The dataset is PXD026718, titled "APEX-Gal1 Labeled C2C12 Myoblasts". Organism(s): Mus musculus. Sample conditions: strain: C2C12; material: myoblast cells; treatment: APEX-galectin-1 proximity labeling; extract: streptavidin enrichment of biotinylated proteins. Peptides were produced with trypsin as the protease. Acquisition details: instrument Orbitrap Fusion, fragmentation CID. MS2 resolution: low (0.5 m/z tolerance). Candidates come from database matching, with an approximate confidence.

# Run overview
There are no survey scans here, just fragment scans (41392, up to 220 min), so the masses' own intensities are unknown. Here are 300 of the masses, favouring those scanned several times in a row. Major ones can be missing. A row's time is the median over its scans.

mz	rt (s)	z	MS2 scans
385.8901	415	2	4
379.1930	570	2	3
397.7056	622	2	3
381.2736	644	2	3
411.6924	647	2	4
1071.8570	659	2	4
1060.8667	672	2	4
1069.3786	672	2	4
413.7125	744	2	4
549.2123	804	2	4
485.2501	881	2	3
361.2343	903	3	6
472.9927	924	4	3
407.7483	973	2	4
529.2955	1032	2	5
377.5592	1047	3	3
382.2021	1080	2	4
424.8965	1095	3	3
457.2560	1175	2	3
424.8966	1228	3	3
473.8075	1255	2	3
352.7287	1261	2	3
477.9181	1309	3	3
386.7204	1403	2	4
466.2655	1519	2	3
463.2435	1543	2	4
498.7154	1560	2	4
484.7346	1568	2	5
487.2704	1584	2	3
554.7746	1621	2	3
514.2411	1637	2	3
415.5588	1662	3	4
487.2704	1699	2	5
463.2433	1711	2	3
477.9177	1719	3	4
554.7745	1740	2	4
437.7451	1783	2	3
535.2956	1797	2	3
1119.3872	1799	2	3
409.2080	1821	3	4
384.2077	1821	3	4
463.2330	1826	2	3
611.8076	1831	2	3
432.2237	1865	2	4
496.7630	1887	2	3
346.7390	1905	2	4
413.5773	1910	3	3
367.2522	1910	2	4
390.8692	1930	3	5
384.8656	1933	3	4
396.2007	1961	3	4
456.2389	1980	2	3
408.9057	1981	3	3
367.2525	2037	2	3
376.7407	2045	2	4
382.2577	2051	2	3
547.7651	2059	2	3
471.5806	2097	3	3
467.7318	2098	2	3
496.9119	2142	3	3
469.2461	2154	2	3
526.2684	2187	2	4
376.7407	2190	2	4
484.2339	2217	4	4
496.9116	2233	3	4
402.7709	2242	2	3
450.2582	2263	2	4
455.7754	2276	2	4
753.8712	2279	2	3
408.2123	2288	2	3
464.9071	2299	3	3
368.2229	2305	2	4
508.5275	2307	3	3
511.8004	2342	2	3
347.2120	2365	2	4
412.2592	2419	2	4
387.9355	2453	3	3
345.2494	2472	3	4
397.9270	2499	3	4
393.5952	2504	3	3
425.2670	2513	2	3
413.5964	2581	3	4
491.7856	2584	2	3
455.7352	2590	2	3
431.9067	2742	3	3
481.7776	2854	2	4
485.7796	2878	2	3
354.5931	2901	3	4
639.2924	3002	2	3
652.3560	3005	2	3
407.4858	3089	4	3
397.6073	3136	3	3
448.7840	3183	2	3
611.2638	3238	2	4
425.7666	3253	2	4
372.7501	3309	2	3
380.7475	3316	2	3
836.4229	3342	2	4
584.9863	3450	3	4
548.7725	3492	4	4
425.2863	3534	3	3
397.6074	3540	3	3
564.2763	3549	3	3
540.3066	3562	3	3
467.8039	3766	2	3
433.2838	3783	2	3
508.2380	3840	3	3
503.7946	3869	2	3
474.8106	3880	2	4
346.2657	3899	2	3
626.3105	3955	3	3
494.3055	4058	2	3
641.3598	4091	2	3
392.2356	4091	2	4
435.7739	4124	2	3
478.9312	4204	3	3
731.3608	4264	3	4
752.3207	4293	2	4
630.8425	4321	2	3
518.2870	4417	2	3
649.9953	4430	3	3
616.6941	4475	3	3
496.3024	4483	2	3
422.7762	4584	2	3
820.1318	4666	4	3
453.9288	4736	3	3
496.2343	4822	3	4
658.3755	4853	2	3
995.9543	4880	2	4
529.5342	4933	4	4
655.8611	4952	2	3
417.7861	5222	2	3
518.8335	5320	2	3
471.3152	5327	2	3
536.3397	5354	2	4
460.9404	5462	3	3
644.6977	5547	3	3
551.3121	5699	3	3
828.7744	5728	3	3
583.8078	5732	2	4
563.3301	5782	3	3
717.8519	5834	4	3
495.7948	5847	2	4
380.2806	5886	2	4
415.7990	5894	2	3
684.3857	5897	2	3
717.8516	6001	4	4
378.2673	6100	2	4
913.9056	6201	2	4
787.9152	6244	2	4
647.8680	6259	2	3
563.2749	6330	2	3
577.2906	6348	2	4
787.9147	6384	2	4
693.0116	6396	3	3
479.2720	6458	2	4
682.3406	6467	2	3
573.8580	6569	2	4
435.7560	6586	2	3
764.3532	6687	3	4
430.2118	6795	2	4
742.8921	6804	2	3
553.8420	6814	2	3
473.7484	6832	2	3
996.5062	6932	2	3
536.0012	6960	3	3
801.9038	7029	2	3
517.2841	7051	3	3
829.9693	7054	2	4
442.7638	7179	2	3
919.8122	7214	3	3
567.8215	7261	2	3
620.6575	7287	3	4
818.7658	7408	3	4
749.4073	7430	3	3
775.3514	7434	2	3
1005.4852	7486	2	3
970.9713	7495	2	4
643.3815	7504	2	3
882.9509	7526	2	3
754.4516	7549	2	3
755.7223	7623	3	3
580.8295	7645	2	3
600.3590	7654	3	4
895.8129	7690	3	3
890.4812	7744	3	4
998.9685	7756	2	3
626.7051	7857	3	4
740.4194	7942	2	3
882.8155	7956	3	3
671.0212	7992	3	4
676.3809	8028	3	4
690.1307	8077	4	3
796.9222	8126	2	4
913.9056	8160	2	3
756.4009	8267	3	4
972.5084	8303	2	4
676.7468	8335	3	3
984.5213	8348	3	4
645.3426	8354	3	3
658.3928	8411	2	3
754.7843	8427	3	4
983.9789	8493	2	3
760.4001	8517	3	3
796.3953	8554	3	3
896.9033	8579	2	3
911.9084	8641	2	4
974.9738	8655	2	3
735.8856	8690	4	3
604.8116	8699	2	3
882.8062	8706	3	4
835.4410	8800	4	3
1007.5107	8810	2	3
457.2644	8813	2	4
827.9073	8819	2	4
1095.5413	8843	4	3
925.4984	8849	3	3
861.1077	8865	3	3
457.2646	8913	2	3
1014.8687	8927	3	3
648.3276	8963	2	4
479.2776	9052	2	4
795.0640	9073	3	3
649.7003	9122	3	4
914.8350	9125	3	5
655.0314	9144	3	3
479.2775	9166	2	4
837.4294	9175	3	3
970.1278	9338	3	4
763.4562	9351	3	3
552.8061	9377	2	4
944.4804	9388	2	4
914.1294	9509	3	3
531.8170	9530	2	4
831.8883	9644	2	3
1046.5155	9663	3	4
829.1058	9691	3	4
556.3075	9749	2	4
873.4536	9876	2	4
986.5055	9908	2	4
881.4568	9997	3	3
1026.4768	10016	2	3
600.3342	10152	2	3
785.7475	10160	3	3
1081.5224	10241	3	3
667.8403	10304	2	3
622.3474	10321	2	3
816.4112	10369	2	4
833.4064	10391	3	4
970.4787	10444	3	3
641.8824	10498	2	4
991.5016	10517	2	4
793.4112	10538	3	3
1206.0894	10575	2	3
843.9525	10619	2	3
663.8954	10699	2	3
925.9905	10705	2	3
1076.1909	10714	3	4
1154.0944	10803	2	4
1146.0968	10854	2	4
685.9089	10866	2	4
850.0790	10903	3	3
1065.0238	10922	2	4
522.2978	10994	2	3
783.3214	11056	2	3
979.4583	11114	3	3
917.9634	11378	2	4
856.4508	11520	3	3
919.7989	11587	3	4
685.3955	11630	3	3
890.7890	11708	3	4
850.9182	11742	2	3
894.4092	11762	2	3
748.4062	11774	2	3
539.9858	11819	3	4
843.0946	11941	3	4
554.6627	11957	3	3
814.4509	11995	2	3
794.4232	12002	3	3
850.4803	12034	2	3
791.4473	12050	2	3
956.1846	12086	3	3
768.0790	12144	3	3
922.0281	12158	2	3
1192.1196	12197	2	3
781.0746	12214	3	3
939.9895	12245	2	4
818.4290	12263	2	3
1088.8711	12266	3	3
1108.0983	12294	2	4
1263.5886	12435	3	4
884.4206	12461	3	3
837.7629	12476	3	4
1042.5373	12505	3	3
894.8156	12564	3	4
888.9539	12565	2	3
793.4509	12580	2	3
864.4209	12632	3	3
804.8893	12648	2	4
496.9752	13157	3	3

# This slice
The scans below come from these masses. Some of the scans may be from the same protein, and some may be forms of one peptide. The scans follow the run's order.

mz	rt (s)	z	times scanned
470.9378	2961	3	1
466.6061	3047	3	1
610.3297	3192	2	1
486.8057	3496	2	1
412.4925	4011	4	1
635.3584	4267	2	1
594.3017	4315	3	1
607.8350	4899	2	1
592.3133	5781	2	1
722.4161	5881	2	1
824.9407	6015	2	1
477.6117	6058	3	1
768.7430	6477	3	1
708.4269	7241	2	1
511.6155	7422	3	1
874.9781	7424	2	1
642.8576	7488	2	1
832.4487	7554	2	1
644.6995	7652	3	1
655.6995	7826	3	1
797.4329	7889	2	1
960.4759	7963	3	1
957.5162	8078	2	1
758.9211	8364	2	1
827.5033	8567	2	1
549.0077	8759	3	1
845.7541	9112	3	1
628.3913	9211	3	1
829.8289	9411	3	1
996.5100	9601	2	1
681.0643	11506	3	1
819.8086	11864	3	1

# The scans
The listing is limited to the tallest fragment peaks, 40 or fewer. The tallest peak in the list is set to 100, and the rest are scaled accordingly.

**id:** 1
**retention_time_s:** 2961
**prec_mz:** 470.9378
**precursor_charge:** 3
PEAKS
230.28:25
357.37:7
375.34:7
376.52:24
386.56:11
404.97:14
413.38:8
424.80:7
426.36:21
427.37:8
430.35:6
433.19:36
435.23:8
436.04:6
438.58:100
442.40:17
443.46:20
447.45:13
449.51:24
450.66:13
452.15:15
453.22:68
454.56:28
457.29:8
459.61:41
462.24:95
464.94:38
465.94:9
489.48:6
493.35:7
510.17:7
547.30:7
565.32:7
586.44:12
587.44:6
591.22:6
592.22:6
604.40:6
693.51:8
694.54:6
Fragment ions:
376.52  y1
433.19  y2
547.30  y3
413.38  y5²⁺
457.29  b2
586.44  b3
375.34  b4²⁺
464.94  p-H2O³⁺
587.44  b3 M+1
Rank 1: K[TMT6plex]VEYDNGK[TMT6plex]
Confidence in the match: favoured, 80%
Alternatives: something unlisted - outside chance, 20%
Source protein: CD109 antigen (Cd109, Q8R422), if the peptide is right

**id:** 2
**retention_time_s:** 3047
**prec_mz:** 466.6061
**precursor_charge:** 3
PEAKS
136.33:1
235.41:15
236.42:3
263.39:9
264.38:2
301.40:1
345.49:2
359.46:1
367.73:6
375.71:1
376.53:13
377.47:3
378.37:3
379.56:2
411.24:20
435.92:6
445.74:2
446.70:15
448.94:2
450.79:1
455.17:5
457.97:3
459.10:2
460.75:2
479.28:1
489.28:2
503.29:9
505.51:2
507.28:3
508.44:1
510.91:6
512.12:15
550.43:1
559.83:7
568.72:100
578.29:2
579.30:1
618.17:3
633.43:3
Fragment ions:
376.53  y1
411.24  y3²⁺
446.70  y4²⁺
510.91  y5²⁺
568.72  y6²⁺
618.17  y7²⁺
263.39  b2
507.28  b4
578.29  b5
512.12  b7²⁺
235.41  a2
377.47  y1 M+1
508.44  b4 M+1
579.30  b5 M+1
Rank 1: YVDEASK[TMT6plex]K[TMT6plex]
Confidence in the match: secure, 99%
Source protein: Small ribosomal subunit protein uS9 (Rps16, P14131)

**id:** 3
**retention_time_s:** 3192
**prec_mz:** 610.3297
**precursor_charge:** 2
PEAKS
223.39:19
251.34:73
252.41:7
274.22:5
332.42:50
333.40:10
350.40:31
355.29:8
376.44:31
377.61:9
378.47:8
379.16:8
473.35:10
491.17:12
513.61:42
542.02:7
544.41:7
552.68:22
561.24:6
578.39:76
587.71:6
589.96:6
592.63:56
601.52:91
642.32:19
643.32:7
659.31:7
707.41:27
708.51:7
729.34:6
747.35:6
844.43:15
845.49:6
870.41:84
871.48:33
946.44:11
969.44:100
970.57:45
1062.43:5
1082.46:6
Fragment ions:
376.44  y1
491.17  y2
578.39  y3
707.41  y4
870.41  y5
969.44  y6
1082.46  y7
542.02  y7²⁺
251.34  b2
350.40  b3
642.32  b5
729.34  b6
844.43  b7
473.35  y2-H2O
561.24  y3-NH3
223.39  a2
601.52  p-H2O²⁺
377.61  y1 M+1
643.32  b5 M+1
708.51  y4 M+1
845.49  b7 M+1
871.48  y5 M+1
970.57  y6 M+1
Rank 1: HLVYESDK[TMT6plex]
Confidence in the match: secure, 99%
Source protein: Reticulocalbin-1 (Rcn1, Q05186)

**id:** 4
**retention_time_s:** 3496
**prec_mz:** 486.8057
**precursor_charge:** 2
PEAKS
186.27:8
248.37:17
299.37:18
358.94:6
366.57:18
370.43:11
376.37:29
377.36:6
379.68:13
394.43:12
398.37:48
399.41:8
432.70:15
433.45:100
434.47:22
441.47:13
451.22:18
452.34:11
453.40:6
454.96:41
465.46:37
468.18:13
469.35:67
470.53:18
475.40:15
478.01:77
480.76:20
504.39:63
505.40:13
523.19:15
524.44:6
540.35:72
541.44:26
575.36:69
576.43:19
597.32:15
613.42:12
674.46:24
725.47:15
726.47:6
Fragment ions:
376.37  y1
433.45  y2
504.39  y3
575.36  y4
674.46  y5
394.43  y6²⁺
186.27  b2
299.37  b3
398.37  b4
469.35  b5
540.35  b6
597.32  b7
451.22  b5-H2O
478.01  p-H2O²⁺
377.36  y1 M+1
399.41  b4 M+1
434.47  y2 M+1
470.53  b5 M+1
505.40  y3 M+1
541.44  b6 M+1
576.43  y4 M+1
Rank 1: GQLVAAGK[TMT6plex]
Confidence in the match: secure, 99%
Source protein: CD109 antigen (Cd109, Q8R422)

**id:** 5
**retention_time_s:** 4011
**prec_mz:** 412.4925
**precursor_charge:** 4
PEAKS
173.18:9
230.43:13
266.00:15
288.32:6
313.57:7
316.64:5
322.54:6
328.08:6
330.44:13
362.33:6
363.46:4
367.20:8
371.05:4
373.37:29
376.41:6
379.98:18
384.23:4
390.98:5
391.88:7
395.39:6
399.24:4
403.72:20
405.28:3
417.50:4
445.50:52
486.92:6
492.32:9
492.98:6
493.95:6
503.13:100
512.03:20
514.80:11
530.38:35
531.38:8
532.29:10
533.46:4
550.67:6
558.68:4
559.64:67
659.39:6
Fragment ions:
288.32  y2
417.50  y3
532.29  y4
445.50  y5²⁺
503.13  y6²⁺
559.64  y7²⁺
373.37  y7³⁺
173.18  b2
530.38  b3
266.00  b3²⁺
379.98  b5²⁺
531.38  b3 M+1
533.46  y4 M+1
Rank 1: DGK[TMT6plex]LDK[TMT6plex]DEIR
Confidence in the match: secure, 99%
Source protein: Reticulocalbin-1 (Rcn1, Q05186)

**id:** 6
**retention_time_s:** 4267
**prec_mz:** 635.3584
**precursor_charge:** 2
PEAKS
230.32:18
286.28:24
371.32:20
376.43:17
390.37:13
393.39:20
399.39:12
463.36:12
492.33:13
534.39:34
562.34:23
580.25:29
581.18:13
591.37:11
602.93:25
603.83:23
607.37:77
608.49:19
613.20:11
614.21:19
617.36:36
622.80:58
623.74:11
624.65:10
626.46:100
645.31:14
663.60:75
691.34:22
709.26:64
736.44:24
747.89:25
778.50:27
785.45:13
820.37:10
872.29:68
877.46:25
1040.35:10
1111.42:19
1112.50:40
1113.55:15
Fragment ions:
376.43  y1
463.36  y2
534.39  y3
663.60  y4
778.50  y5
877.46  y6
393.39  b1
492.33  b2
607.37  b3
736.44  b4
626.46  p-H2O²⁺
608.49  b3 M+1
Rank 1: [TMT6plex]-YVDEASK[TMT6plex]
Confidence in the match: secure, 99%
Source protein: Small ribosomal subunit protein uS9 (Rps16, P14131)

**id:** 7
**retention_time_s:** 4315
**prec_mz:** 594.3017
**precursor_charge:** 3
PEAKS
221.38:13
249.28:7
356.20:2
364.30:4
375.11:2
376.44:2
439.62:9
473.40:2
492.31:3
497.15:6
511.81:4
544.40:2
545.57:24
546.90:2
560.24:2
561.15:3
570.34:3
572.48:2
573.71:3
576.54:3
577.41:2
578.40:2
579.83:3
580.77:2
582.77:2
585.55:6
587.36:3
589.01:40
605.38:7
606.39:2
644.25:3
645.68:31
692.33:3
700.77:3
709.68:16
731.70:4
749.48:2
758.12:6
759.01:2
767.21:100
Fragment ions:
439.62  y5²⁺
497.15  y6²⁺
545.57  y7²⁺
589.01  y8²⁺
645.68  y9²⁺
709.68  y10²⁺
767.21  y11²⁺
249.28  b2
364.30  b3
492.31  b4
605.38  b5
692.33  b6
587.36  b5-H2O
221.38  a2
606.39  b5 M+1
Rank 1: TFDQLSPDESK[TMT6plex]ER
Confidence in the match: secure, 99%
Source protein: Reticulocalbin-1 (Rcn1, Q05186)

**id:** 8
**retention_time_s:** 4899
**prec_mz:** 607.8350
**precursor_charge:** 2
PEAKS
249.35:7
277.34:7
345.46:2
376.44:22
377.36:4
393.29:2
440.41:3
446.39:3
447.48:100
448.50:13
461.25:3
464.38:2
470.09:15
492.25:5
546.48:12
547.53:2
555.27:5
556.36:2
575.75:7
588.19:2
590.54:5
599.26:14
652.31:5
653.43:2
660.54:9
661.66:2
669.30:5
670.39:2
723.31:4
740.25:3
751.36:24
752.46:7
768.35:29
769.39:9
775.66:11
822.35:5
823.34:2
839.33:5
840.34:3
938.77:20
Fragment ions:
376.44  y1
447.48  y2
546.48  y3
660.54  y4
775.66  y5
938.77  y6
470.09  y6²⁺
277.34  b2
440.41  b3
555.27  b4
669.30  b5
768.35  b6
839.33  b7
652.31  b5-NH3
751.36  b6-NH3
822.35  b7-NH3
249.35  a2
599.26  p-H2O²⁺
377.36  y1 M+1
448.50  y2 M+1
547.53  y3 M+1
556.36  b4 M+1
653.43  b5-NH3 M+1
661.66  y4 M+1
670.39  b5 M+1
752.46  b6-NH3 M+1
769.39  b6 M+1
823.34  b7-NH3 M+1
840.34  b7 M+1
Rank 1: YIYDNVAK[TMT6plex]
Confidence in the match: secure, 99%
Source protein: Reticulocalbin-1 (Rcn1, Q05186)

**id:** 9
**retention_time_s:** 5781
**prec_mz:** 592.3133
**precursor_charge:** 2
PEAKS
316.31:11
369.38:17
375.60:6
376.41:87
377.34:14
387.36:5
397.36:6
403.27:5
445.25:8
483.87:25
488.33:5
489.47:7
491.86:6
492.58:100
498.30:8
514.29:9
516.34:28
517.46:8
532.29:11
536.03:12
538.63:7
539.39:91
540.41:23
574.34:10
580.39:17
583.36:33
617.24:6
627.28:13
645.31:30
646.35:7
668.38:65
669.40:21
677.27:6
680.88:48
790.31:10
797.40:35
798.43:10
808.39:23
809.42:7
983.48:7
Fragment ions:
376.41  y1
539.39  y2
668.38  y3
797.40  y4
983.48  y5
492.58  y5²⁺
536.03  y6²⁺
387.36  b3
516.34  b4
645.31  b5
808.39  b6
498.30  b4-H2O
627.28  b5-H2O
790.31  b6-H2O
488.33  a4
617.24  a5
583.36  p-H2O²⁺
377.34  y1 M+1
517.46  b4 M+1
540.41  y2 M+1
646.35  b5 M+1
669.40  y3 M+1
798.43  y4 M+1
809.42  b6 M+1
Rank 1: ISWEEYK[TMT6plex]
Confidence in the match: secure, 99%
Source protein: Reticulocalbin-1 (Rcn1, Q05186)

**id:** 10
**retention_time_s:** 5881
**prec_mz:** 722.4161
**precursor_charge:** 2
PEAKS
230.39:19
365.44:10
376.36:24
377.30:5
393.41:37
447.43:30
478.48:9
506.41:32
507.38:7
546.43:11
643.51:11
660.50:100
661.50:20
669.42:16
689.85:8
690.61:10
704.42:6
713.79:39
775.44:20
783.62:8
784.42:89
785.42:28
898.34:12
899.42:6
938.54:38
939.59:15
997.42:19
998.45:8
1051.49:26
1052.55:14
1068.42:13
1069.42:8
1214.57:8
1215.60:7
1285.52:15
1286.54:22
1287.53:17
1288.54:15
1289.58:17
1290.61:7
Compared with scan 8, this peptide measures about 229.16 Da heavier. Shared peaks include that scan's y1, y2, y3, y4, y5 and y6. Shifted by that mass: scan 8's b2 to 506.41, b3 to 669.42, b4 to 784.42, b5 to 898.34, b6 to 997.42.
Fragment ions:
376.36  y1
447.43  y2
546.43  y3
660.50  y4
775.44  y5
938.54  y6
393.41  b1
506.41  b2
669.42  b3
784.42  b4
898.34  b5
997.42  b6
1068.42  b7
643.51  y4-NH3
365.44  a1
478.48  a2
1051.49  y7 or b7-NH3
713.79  p-H2O²⁺
377.30  y1 M+1
507.38  b2 M+1
661.50  y4 M+1
785.42  b4 M+1
899.42  b5 M+1
939.59  y6 M+1
998.45  b6 M+1
1069.42  b7 M+1
Rank 1: [TMT6plex]-YIYDNVAK[TMT6plex]
Confidence in the match: secure, 99%
Source protein: Reticulocalbin-1 (Rcn1, Q05186)

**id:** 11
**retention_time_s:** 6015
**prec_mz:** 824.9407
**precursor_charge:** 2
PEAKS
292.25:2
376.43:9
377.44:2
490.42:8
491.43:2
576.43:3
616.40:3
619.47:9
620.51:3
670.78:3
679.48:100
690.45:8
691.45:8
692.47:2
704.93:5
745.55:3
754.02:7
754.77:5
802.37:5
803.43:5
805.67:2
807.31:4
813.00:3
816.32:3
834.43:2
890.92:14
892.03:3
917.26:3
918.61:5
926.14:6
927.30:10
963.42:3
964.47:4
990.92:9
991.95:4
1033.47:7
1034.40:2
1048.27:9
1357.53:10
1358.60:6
Fragment ions:
376.43  y1
576.43  y3
691.45  y4
918.61  y6
1033.47  y7
1357.53  y10
679.48  y10²⁺
292.25  b2
616.40  b5
377.44  y1 M+1
692.47  y4 M+1
1034.40  y7 M+1
1358.60  y10 M+1
Rank 1: YQPNIDVQDSIK[TMT6plex]
Confidence in the match: secure, 99%
Source protein: CD109 antigen (Cd109, Q8R422)

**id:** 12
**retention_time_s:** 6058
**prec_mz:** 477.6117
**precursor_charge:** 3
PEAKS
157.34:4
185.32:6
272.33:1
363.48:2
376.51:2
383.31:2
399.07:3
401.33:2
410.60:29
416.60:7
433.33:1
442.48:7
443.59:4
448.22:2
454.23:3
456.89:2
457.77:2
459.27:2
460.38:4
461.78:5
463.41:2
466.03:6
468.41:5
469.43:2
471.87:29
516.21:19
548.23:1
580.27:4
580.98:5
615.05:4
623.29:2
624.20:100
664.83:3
Fragment ions:
442.48  y6²⁺
516.21  y7²⁺
580.27  y8²⁺
624.20  y9²⁺
185.32  b2
548.23  b5
410.60  b8²⁺ or y9-H2O³⁺
471.87  p-H2O³⁺
Rank 1: ALSEFSALVHK[TMT6plex]
Confidence in the match: secure, 99%
Source protein: CD109 antigen (Cd109, Q8R422)

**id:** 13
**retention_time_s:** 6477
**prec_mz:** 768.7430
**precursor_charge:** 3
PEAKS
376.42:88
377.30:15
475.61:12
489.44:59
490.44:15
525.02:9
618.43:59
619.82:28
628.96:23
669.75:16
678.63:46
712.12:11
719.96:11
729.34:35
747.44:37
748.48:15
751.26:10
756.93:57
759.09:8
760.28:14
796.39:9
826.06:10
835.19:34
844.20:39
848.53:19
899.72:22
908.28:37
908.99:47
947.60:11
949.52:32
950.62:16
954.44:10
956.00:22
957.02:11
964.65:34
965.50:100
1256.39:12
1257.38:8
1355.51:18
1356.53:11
Fragment ions:
376.42  y1
489.44  y2
618.43  y3
747.44  y4
848.53  y5
949.52  y6
475.61  y6²⁺
525.02  y7²⁺
628.96  b12²⁺
1355.51  b13
678.63  b13²⁺
729.34  b14²⁺
844.20  b16²⁺
908.28  b17²⁺
954.44  b9-NH3
619.82  b12-H2O²⁺
719.96  b14-H2O²⁺
835.19  b16-H2O²⁺
899.72  b17-H2O²⁺
956.00  b18-H2O²⁺
669.75  b13-H2O²⁺ or b13-NH3²⁺
377.30  y1 M+1
490.44  y2 M+1
748.48  y4 M+1
950.62  y6 M+1
1356.53  b13 M+1
Rank 1: IVDRIDSDGDGLVTTEELK[TMT6plex]
Confidence in the match: probable, 90%
Source protein: Reticulocalbin-1 (Rcn1, Q05186)

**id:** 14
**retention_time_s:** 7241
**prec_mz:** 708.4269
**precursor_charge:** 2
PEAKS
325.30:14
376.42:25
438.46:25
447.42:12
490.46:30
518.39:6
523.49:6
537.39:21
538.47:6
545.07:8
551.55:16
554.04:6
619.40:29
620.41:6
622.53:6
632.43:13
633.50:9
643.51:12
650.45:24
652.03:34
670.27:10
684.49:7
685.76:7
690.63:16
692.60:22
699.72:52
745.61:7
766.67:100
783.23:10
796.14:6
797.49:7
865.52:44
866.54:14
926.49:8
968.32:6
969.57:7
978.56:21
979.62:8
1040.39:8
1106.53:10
Fragment ions:
376.42  y1
490.46  y2
619.40  y3
766.67  y4
865.52  y5
978.56  y6
1106.53  y7
554.04  y7²⁺
652.03  y9²⁺
438.46  b4
551.55  b5
650.45  b6
797.49  b7
926.49  b8
1040.39  b9
545.07  y7-H2O²⁺
632.43  b6-H2O
523.49  a5
622.53  a6
699.72  p-H2O²⁺
620.41  y3 M+1
866.54  y5 M+1
979.62  y6 M+1
Rank 1: IPVQLVFENK[TMT6plex]
Confidence in the match: secure, 99%
Source protein: CD109 antigen (Cd109, Q8R422)

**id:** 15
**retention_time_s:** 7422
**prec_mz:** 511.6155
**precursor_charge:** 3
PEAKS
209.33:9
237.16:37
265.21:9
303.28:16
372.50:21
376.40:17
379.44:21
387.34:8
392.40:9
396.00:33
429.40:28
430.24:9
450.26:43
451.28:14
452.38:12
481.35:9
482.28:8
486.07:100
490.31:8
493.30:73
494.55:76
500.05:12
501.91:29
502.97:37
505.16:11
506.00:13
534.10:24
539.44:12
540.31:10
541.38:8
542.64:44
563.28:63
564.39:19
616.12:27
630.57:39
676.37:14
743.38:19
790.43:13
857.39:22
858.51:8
Fragment ions:
303.28  y2
450.26  y3
563.28  y4
676.37  y5
790.43  y6
396.00  y6²⁺
743.38  b5
372.50  b5²⁺
857.39  b6
429.40  b6²⁺
486.07  b7²⁺
542.64  b8²⁺
616.12  b9²⁺
451.28  y3 M+1
564.39  y4 M+1
858.51  b6 M+1
Rank 1: [TMT6plex]-AEEALNLLM[Oxidation]QR
Confidence in the match: secure, 99%
Source protein: CD109 antigen (Cd109, Q8R422)

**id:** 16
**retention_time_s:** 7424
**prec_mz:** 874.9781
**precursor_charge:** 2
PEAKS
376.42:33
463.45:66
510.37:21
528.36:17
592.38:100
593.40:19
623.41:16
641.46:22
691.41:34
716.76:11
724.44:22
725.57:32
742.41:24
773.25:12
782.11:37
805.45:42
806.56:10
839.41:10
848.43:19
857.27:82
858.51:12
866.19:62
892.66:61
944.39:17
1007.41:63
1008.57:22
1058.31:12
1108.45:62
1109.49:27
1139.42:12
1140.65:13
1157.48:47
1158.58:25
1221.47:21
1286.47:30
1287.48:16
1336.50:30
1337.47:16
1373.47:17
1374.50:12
Fragment ions:
376.42  y1
463.45  y2
592.38  y3
691.41  y4
805.45  y5
892.66  y6
1007.41  y7
1108.45  y8
1221.47  y9
1336.50  y10
725.57  y11²⁺
782.11  y12²⁺
528.36  b5
641.46  b6
742.41  b7
857.27  b8
944.39  b9
1058.31  b10
1157.48  b11
1286.47  b12
1373.47  b13
510.37  b5-H2O
623.41  b6-H2O
724.44  b7-H2O
839.41  b8-H2O
1139.42  b11-H2O
1140.65  b11-NH3
866.19  p-H2O²⁺
593.40  y3 M+1
806.56  y5 M+1
1008.57  y7 M+1
1109.49  y8 M+1
1158.58  b11 M+1
1287.48  b12 M+1
1337.47  y10 M+1
1374.50  b13 M+1
Rank 1: SVLLDLTDSNVESK[TMT6plex]
Confidence in the match: secure, 99%
Source protein: CD109 antigen (Cd109, Q8R422)

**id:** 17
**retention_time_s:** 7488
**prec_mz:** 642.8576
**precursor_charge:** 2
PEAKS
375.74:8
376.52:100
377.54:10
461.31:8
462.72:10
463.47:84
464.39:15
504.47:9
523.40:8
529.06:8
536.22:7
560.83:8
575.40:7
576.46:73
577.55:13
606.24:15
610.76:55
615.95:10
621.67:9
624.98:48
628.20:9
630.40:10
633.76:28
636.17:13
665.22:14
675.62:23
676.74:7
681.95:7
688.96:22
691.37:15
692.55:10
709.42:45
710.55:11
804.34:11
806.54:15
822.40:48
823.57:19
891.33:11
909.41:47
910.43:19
Fragment ions:
376.52  y1
463.47  y2
576.46  y3
675.62  y4
806.54  y5
529.06  y7²⁺
709.42  b6
822.40  b7
909.41  b8
461.31  b4-H2O
691.37  b6-H2O
804.34  b7-H2O
633.76  p-H2O²⁺
377.54  y1 M+1
464.39  y2 M+1
577.55  y3 M+1
676.74  y4 M+1
710.55  b6 M+1
823.57  b7 M+1
910.43  b8 M+1
Rank 1: DLSYMVISK[TMT6plex]
Confidence in the match: secure, 99%
Source protein: CD109 antigen (Cd109, Q8R422)

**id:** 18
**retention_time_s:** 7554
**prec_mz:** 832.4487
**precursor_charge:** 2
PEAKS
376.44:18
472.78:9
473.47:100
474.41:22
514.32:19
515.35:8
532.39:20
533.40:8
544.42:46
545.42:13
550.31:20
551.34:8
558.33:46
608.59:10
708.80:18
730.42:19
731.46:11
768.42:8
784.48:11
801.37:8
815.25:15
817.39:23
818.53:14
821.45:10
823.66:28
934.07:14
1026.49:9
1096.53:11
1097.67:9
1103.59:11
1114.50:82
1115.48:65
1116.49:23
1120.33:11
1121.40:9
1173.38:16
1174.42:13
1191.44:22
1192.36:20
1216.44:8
Fragment ions:
376.44  y1
473.47  y2
544.42  y3
730.42  y4
817.39  y5
1114.50  y8
608.59  y9²⁺
550.31  b5
1120.33  b10
1191.44  b11
1096.53  y8-H2O
532.39  b5-H2O
823.66  p-H2O²⁺
474.41  y2 M+1
533.40  b5-H2O M+1
545.42  y3 M+1
551.34  b5 M+1
731.46  y4 M+1
818.53  y5 M+1
1097.67  y8-H2O M+1
1115.48  y8 M+1
1121.40  b10 M+1
1192.36  b11 M+1
Rank 1: TFSLTPEASWAPK[TMT6plex]
Confidence in the match: secure, 99%
Source protein: CD109 antigen (Cd109, Q8R422)

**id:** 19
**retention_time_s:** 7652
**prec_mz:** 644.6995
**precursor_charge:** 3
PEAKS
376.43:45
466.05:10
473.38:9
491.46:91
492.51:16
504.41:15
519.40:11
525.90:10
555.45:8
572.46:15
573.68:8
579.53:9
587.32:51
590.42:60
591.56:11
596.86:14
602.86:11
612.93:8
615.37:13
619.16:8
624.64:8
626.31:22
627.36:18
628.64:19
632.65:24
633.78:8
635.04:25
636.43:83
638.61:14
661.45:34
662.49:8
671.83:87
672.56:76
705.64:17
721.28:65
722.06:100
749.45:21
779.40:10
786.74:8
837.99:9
Fragment ions:
376.43  y1
491.46  y2
590.42  y3
661.45  y4
466.05  y7²⁺
615.37  y10²⁺
636.43  b13²⁺
671.83  b14²⁺
721.28  b15²⁺
473.38  y2-H2O or a5
492.51  y2 M+1
591.56  y3 M+1
662.49  y4 M+1
Rank 1: ISATQSDSLVGIVAVDK[TMT6plex]
Confidence in the match: probable, 90%
Source protein: CD109 antigen (Cd109, Q8R422)

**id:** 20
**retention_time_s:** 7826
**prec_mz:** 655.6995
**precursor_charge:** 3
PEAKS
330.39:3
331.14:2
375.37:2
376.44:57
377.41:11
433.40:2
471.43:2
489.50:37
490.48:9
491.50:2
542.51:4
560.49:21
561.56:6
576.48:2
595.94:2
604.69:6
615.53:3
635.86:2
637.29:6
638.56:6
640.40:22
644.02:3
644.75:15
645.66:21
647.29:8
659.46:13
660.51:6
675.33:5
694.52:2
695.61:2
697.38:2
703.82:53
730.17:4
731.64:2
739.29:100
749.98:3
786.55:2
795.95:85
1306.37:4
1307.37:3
Fragment ions:
376.44  y1
489.50  y2
560.49  y3
659.46  y4
330.39  y4²⁺
576.48  b6
675.33  b7
703.82  b14²⁺
739.29  b15²⁺
471.43  y2-H2O
542.51  y3-H2O
644.75  b13-H2O²⁺
694.52  b14-H2O²⁺
786.55  b16-H2O²⁺
645.66  y10²⁺ or b13-NH3²⁺
377.41  y1 M+1
490.48  y2 M+1
561.56  y3 M+1
660.51  y4 M+1
Rank 1: NSLGGFVSTQDTVVALK[TMT6plex]
Confidence in the match: probable, 90%
Source protein: CD109 antigen (Cd109, Q8R422)

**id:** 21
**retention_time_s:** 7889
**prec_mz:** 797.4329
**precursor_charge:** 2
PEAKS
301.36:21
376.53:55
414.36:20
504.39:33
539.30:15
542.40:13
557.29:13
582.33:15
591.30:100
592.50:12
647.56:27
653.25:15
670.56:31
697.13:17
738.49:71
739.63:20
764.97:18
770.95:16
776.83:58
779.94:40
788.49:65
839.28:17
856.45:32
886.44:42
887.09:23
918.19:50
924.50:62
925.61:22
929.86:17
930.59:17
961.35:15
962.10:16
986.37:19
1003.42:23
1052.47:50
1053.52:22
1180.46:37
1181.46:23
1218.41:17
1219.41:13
Fragment ions:
376.53  y1
504.39  y2
591.30  y3
738.49  y4
924.50  y5
1052.47  y6
1180.46  y7
647.56  y8²⁺
697.13  y9²⁺
301.36  b3
414.36  b4
542.40  b5
670.56  b6
856.45  b7
1003.42  b8
1218.41  b10
653.25  b6-NH3
986.37  b8-NH3
788.49  p-H2O²⁺
592.50  y3 M+1
739.63  y4 M+1
925.61  y5 M+1
1053.52  y6 M+1
1181.46  y7 M+1
1219.41  b10 M+1
Rank 1: SNVIQQWFSQK[TMT6plex]
Confidence in the match: secure, 99%
Source protein: CD109 antigen (Cd109, Q8R422)

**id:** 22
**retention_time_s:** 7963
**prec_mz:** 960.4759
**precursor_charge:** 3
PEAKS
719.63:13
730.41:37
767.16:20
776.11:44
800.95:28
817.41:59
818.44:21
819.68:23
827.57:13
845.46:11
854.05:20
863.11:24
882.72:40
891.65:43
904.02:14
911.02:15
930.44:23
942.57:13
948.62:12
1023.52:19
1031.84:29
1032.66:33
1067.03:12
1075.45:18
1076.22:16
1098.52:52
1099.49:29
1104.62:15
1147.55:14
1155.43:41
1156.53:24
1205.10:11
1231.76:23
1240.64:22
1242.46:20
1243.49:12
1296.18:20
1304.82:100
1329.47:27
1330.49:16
Fragment ions:
730.41  y6
817.41  y7
930.44  y8
1098.52  y10
1155.43  y11
1242.46  y12
1329.47  y13
719.63  b10²⁺
776.11  b11²⁺
819.68  b12²⁺
863.11  b13²⁺
891.65  b14²⁺
1031.84  b17²⁺
1075.45  b18²⁺
1147.55  b20²⁺
1240.64  b21²⁺
1304.82  b22²⁺
854.05  b13-H2O²⁺
1231.76  b21-H2O²⁺
818.44  y7 M+1
1099.49  y10 M+1
1156.53  y11 M+1
1243.49  y12 M+1
1330.49  y13 M+1
Rank 1: SEK[TMT6plex]EGDTQFWLSSGPALSGSWQPR
Confidence in the match: secure, 99%
Source protein: CD109 antigen (Cd109, Q8R422)

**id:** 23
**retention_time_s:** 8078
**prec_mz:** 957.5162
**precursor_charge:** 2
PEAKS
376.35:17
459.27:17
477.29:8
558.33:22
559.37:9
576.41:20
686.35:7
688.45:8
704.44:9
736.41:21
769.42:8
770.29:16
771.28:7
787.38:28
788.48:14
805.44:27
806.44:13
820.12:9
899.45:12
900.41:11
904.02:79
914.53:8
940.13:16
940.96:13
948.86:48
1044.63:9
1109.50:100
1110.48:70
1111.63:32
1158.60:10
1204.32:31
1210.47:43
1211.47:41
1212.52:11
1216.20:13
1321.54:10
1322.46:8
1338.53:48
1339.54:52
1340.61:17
Fragment ions:
376.35  y1
736.41  y4
899.45  y5
1109.50  y7
1210.47  y8
770.29  y11²⁺
477.29  b4
704.44  b6
805.44  b7
459.27  b4-H2O
686.35  b6-H2O
787.38  b7-H2O
1321.54  b11-NH3
558.33  b5-H2O or y3-H2O
576.41  y3 or b5
1338.53  y9 or b11
948.86  p-H2O²⁺
788.48  b7-H2O M+1
806.44  b7 M+1
1110.48  y7 M+1
1211.47  y8 M+1
1322.46  b11-NH3 M+1
Rank 1: FEVTVQTPLYC[Carbamidomethyl]SLK[TMT6plex]
Confidence in the match: secure, 99%
Source protein: CD109 antigen (Cd109, Q8R422)

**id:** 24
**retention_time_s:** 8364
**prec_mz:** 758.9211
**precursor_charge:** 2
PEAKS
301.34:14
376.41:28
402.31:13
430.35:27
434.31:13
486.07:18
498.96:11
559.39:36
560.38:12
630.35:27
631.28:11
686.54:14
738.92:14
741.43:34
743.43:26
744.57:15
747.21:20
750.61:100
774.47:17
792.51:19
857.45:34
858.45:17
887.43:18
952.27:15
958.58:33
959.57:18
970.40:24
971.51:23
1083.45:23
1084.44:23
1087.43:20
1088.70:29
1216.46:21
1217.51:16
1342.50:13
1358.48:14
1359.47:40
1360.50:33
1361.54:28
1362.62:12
Relative to scan 15, the neutral mass is about 16.00 Da lighter. Recurring here: scan 15's b5 and b6. Shifted by that mass: that scan's y3 to 434.31, y6 to 774.47.
Fragment ions:
434.31  y3
774.47  y6
887.43  y7
958.58  y8
1087.43  y9
1216.46  y10
301.34  b1
430.35  b2
559.39  b3
630.35  b4
743.43  b5
857.45  b6
970.40  b7
1083.45  b8
1342.50  b10
402.31  a2
560.38  b3 M+1
631.28  b4 M+1
744.57  b5 M+1
858.45  b6 M+1
959.57  y8 M+1
1217.51  y10 M+1
Rank 1: [TMT6plex]-AEEALNLLMQR
Confidence in the match: secure, 99%
Source protein: CD109 antigen (Cd109, Q8R422)

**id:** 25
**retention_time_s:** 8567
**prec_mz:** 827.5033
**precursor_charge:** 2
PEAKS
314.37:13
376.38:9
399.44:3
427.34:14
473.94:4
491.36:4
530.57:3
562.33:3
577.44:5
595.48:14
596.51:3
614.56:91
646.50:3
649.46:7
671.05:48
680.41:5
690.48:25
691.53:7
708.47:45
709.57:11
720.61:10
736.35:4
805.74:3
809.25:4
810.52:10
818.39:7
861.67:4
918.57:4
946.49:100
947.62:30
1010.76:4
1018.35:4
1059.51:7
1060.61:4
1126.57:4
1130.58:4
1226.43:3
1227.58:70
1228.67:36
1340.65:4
Fragment ions:
376.38  y1
491.36  y2
562.33  y3
649.46  y4
736.35  y5
946.49  y7
473.94  y7²⁺
1059.51  y8
530.57  y8²⁺
1130.58  y9
1227.58  y10
614.56  y10²⁺
1340.65  y11
671.05  y11²⁺
720.61  y12²⁺
314.37  b3
427.34  b4
595.48  b6
708.47  b7
805.74  b8
918.57  b9
577.44  b6-H2O
690.48  b7-H2O
399.44  a4
680.41  a7
596.51  b6 M+1
691.53  b7-H2O M+1
709.57  b7 M+1
947.62  y7 M+1
1060.61  y8 M+1
1228.67  y10 M+1
Rank 1: TLVLPALPLSSADK[TMT6plex]
Confidence in the match: secure, 99%
Source protein: CD109 antigen (Cd109, Q8R422)

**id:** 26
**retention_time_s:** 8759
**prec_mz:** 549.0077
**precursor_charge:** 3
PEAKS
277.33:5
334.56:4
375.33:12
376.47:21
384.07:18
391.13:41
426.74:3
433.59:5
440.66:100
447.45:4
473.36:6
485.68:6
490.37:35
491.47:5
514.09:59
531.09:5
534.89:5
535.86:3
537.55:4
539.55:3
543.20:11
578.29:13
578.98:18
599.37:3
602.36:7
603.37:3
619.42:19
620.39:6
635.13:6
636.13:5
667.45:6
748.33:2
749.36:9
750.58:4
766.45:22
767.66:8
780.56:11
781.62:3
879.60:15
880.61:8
Against scan 14, the neutral mass is about 229.16 Da heavier. The peaks in common include that scan's y1, y2, y3 and y4. Shifted by that mass: that scan's b4 to 667.45, b5 to 780.56, b6 to 879.60.
Fragment ions:
376.47  y1
490.37  y2
619.42  y3
766.45  y4
384.07  y4²⁺
539.55  b3
667.45  b4
780.56  b5
391.13  b5²⁺
879.60  b6
440.66  b6²⁺
514.09  b7²⁺
578.29  b8²⁺
473.36  y2-NH3
602.36  y3-NH3
749.36  y4-NH3
543.20  p-H2O³⁺
491.47  y2 M+1
620.39  y3 M+1
781.62  b5 M+1
880.61  b6 M+1
Rank 1: [TMT6plex]-IPVQLVFENK[TMT6plex]
Confidence in the match: secure, 99%
Source protein: CD109 antigen (Cd109, Q8R422)

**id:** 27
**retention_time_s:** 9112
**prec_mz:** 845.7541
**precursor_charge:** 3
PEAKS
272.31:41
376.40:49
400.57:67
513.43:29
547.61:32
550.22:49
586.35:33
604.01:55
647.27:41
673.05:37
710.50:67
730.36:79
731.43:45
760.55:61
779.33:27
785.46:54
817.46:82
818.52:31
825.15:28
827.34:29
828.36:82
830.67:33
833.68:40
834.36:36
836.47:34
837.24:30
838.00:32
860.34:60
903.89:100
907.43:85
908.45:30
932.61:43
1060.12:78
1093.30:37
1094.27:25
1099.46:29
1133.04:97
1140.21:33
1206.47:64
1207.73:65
Relative to scan 22, the neutral mass is about 344.17 Da lighter. Shared peaks include scan 22's y6 and y7. Shifted by that mass, divided by the ion's charge: that scan's b22²⁺ to 1133.04 (b19²⁺ here), y8 to 586.35 (y4 here).
Fragment ions:
272.31  y2
586.35  y4
730.36  y6
817.46  y7
550.22  y10²⁺
760.55  b5
907.43  b6
1206.47  b8
860.34  b14²⁺
903.89  b15²⁺
1133.04  b19²⁺
513.43  b3-H2O
710.50  b11-H2O²⁺
731.43  y6 M+1
818.52  y7 M+1
908.45  b6 M+1
Rank 1: [TMT6plex]-EGDTQFWLSSGPALSGSWQPR
Confidence in the match: secure, 99%
Source protein: CD109 antigen (Cd109, Q8R422)

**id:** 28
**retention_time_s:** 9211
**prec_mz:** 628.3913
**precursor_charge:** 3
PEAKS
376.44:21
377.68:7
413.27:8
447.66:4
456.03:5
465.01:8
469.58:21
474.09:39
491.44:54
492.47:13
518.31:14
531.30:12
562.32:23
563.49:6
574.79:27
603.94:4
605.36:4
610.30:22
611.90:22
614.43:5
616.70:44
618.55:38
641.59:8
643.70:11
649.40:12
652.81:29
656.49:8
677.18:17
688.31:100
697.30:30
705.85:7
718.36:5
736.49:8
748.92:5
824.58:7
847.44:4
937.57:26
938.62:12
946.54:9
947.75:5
Relative to scan 25, this peptide measures about 229.16 Da heavier. Shared peaks include that scan's y1, y2, y3, y4, y5, y7, y7²⁺ and y10²⁺. Shifted by that mass: that scan's b4 to 656.49, b6 to 824.58, b7 to 937.57.
Fragment ions:
376.44  y1
491.44  y2
562.32  y3
649.40  y4
736.49  y5
946.54  y7
474.09  y7²⁺
614.43  y10²⁺
656.49  b4
824.58  b6
937.57  b7
469.58  b7²⁺
518.31  b8²⁺
574.79  b9²⁺
697.30  b12²⁺
718.36  y5-H2O
465.01  y7-H2O²⁺
605.36  y10-H2O²⁺
688.31  b12-H2O²⁺
492.47  y2 M+1
563.49  y3 M+1
938.62  b7 M+1
Rank 1: [TMT6plex]-TLVLPALPLSSADK[TMT6plex]
Confidence in the match: secure, 99%
Source protein: CD109 antigen (Cd109, Q8R422)

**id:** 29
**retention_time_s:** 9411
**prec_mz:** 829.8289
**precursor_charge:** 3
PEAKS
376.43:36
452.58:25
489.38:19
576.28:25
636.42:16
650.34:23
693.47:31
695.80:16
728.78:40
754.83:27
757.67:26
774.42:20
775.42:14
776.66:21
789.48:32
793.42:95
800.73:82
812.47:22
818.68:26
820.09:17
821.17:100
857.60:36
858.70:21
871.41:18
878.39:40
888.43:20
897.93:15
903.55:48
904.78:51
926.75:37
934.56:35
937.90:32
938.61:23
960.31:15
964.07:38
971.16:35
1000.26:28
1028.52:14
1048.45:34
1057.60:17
Fragment ions:
376.43  y1
489.38  y2
636.42  y3
693.47  y4
903.55  y6
452.58  y6²⁺
695.80  y8²⁺
800.73  y10²⁺
857.60  y11²⁺
971.16  y13²⁺
774.42  b7
888.43  b8
728.78  b11²⁺
793.42  b12²⁺
897.93  b14²⁺
926.75  b15²⁺
1000.26  b16²⁺
871.41  b8-NH3
Rank 1: SAFQINLNPLK[TMT6plex]EPLGFIK[TMT6plex]
Confidence in the match: secure, 99%
Source protein: Synaptophysin-like protein 1 (Sypl1, O09117)

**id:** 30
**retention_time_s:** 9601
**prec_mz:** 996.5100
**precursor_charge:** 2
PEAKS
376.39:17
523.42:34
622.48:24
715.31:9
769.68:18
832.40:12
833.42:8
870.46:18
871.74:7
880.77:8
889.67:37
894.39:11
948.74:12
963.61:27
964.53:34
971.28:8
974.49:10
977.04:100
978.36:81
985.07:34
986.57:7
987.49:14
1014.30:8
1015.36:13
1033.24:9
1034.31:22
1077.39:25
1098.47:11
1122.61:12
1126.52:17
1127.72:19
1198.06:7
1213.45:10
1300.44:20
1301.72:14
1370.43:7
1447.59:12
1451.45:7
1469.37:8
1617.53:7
Fragment ions:
376.39  y1
523.42  y2
622.48  y3
769.68  y4
870.46  y5
1098.47  y7
1213.45  y8
1300.44  y9
1447.59  y10
889.67  y14²⁺
894.39  b9
1122.61  b11
1370.43  b13
1451.45  b14-H2O
987.49  p-H2O²⁺
Rank 1: TLGEGSFSDLDTFVFK[TMT6plex]
Confidence in the match: secure, 99%
Source protein: Interleukin-1 receptor type 1 (Il1r1, P13504)

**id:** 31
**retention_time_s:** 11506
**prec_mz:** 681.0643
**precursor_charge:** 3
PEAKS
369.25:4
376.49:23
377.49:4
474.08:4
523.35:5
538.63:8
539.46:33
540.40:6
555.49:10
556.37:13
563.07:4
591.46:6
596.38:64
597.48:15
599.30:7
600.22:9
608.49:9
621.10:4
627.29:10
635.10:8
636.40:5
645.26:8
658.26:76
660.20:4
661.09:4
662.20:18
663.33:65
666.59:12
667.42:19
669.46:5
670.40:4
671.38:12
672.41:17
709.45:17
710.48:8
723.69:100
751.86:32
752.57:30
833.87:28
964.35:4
Fragment ions:
376.49  y1
539.46  y2
596.38  y3
709.45  y4
599.30  b6
474.08  b9²⁺
523.35  b10²⁺
723.69  b14²⁺
751.86  b15²⁺
833.87  b16²⁺
608.49  b12-H2O²⁺
658.26  b13-H2O²⁺
377.49  y1 M+1
540.40  y2 M+1
597.48  y3 M+1
710.48  y4 M+1
Rank 1: SPVTLTAYIVTSVLGYK[TMT6plex]
Confidence in the match: probable, 90%
Source protein: CD109 antigen (Cd109, Q8R422)

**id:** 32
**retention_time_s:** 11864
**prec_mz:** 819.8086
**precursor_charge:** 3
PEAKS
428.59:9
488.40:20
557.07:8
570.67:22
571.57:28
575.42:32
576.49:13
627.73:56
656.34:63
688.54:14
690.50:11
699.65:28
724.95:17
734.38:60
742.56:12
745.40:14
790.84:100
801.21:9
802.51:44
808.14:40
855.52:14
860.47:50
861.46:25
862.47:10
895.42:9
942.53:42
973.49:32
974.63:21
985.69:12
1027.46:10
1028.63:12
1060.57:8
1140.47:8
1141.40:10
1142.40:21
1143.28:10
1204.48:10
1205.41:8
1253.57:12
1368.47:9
Fragment ions:
488.40  y4
575.42  y5
688.54  y6
745.40  y7
860.47  y8
973.49  y9
1060.57  y10
742.56  b5
855.52  b6
1027.46  b8
656.34  b11²⁺
699.65  b12²⁺
942.53  b17²⁺
985.69  b18²⁺
1142.40  b21²⁺
690.50  b12-H2O²⁺
790.84  b14-H2O²⁺
576.49  y5 M+1
861.46  y8 M+1
974.63  y9 M+1
Rank 1: [TMT6plex]-VQITAIGDILGSSIN[Deamidated]GLSSLIR
Confidence in the match: secure, 98%
Source protein: CD109 antigen (Cd109, Q8R422)

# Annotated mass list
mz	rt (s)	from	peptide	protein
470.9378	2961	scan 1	K[TMT6plex]VEYDNGK[TMT6plex] (uncertain)	Cd109, if the peptide is right
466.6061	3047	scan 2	YVDEASK[TMT6plex]K[TMT6plex]	Rps16
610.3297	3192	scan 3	HLVYESDK[TMT6plex]	Rcn1
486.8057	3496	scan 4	GQLVAAGK[TMT6plex]	Cd109
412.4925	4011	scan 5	DGK[TMT6plex]LDK[TMT6plex]DEIR	Rcn1
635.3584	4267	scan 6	[TMT6plex]-YVDEASK[TMT6plex]	Rps16
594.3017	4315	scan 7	TFDQLSPDESK[TMT6plex]ER	Rcn1
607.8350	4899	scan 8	YIYDNVAK[TMT6plex]	Rcn1
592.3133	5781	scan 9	ISWEEYK[TMT6plex]	Rcn1
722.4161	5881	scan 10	[TMT6plex]-YIYDNVAK[TMT6plex]	Rcn1
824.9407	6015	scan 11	YQPNIDVQDSIK[TMT6plex]	Cd109
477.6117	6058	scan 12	ALSEFSALVHK[TMT6plex]	Cd109
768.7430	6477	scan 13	IVDRIDSDGDGLVTTEELK[TMT6plex]	Rcn1
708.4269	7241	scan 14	IPVQLVFENK[TMT6plex]	Cd109
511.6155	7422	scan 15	[TMT6plex]-AEEALNLLM[Oxidation]QR	Cd109
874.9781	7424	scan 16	SVLLDLTDSNVESK[TMT6plex]	Cd109
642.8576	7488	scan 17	DLSYMVISK[TMT6plex]	Cd109
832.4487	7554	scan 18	TFSLTPEASWAPK[TMT6plex]	Cd109
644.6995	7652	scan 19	ISATQSDSLVGIVAVDK[TMT6plex]	Cd109
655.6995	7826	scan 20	NSLGGFVSTQDTVVALK[TMT6plex]	Cd109
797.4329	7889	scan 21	SNVIQQWFSQK[TMT6plex]	Cd109
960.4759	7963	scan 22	SEK[TMT6plex]EGDTQFWLSSGPALSGSWQPR	Cd109
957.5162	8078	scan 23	FEVTVQTPLYC[Carbamidomethyl]SLK[TMT6plex]	Cd109
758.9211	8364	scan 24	[TMT6plex]-AEEALNLLMQR	Cd109
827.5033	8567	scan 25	TLVLPALPLSSADK[TMT6plex]	Cd109
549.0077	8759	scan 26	[TMT6plex]-IPVQLVFENK[TMT6plex]	Cd109
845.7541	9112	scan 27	[TMT6plex]-EGDTQFWLSSGPALSGSWQPR	Cd109
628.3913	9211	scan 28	[TMT6plex]-TLVLPALPLSSADK[TMT6plex]	Cd109
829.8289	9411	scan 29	SAFQINLNPLK[TMT6plex]EPLGFIK[TMT6plex]	Sypl1
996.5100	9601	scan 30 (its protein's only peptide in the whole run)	TLGEGSFSDLDTFVFK[TMT6plex]	Il1r1 (rests on one peptide)
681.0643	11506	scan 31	SPVTLTAYIVTSVLGYK[TMT6plex]	Cd109
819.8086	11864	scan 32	[TMT6plex]-VQITAIGDILGSSIN[Deamidated]GLSSLIR	Cd109

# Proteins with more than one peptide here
- Scans 2 and 6: 2 peptides of Small ribosomal subunit protein uS9 (Rps16, P14131). These scans cover residues 99-106 of its 146 residues.
- Scans 3, 5, 7, 8, 9, 10 and 13: 6 peptides of Reticulocalbin-1 (Rcn1, Q05186). These scans cover residues 65-77, 81-99, 109-116, 129-135, 255-264 and 281-288 of its 325 residues.
- Scans 4, 11, 12, 14, 15, 16, 17, 18, 19, 20, 21, 22, 23, 24, 25, 26, 27, 28, 31 and 32: 17 peptides of CD109 antigen (Cd109, Q8R422). These scans cover residues 86-99, 172-182, 228-241, 497-513, 518-530, 551-560, 580-596, 865-878, 897-918, 1046-1062, 1064-1075, 1106-1140 and 1174-1201 of its 1442 residues. Scan 1 may belong here too.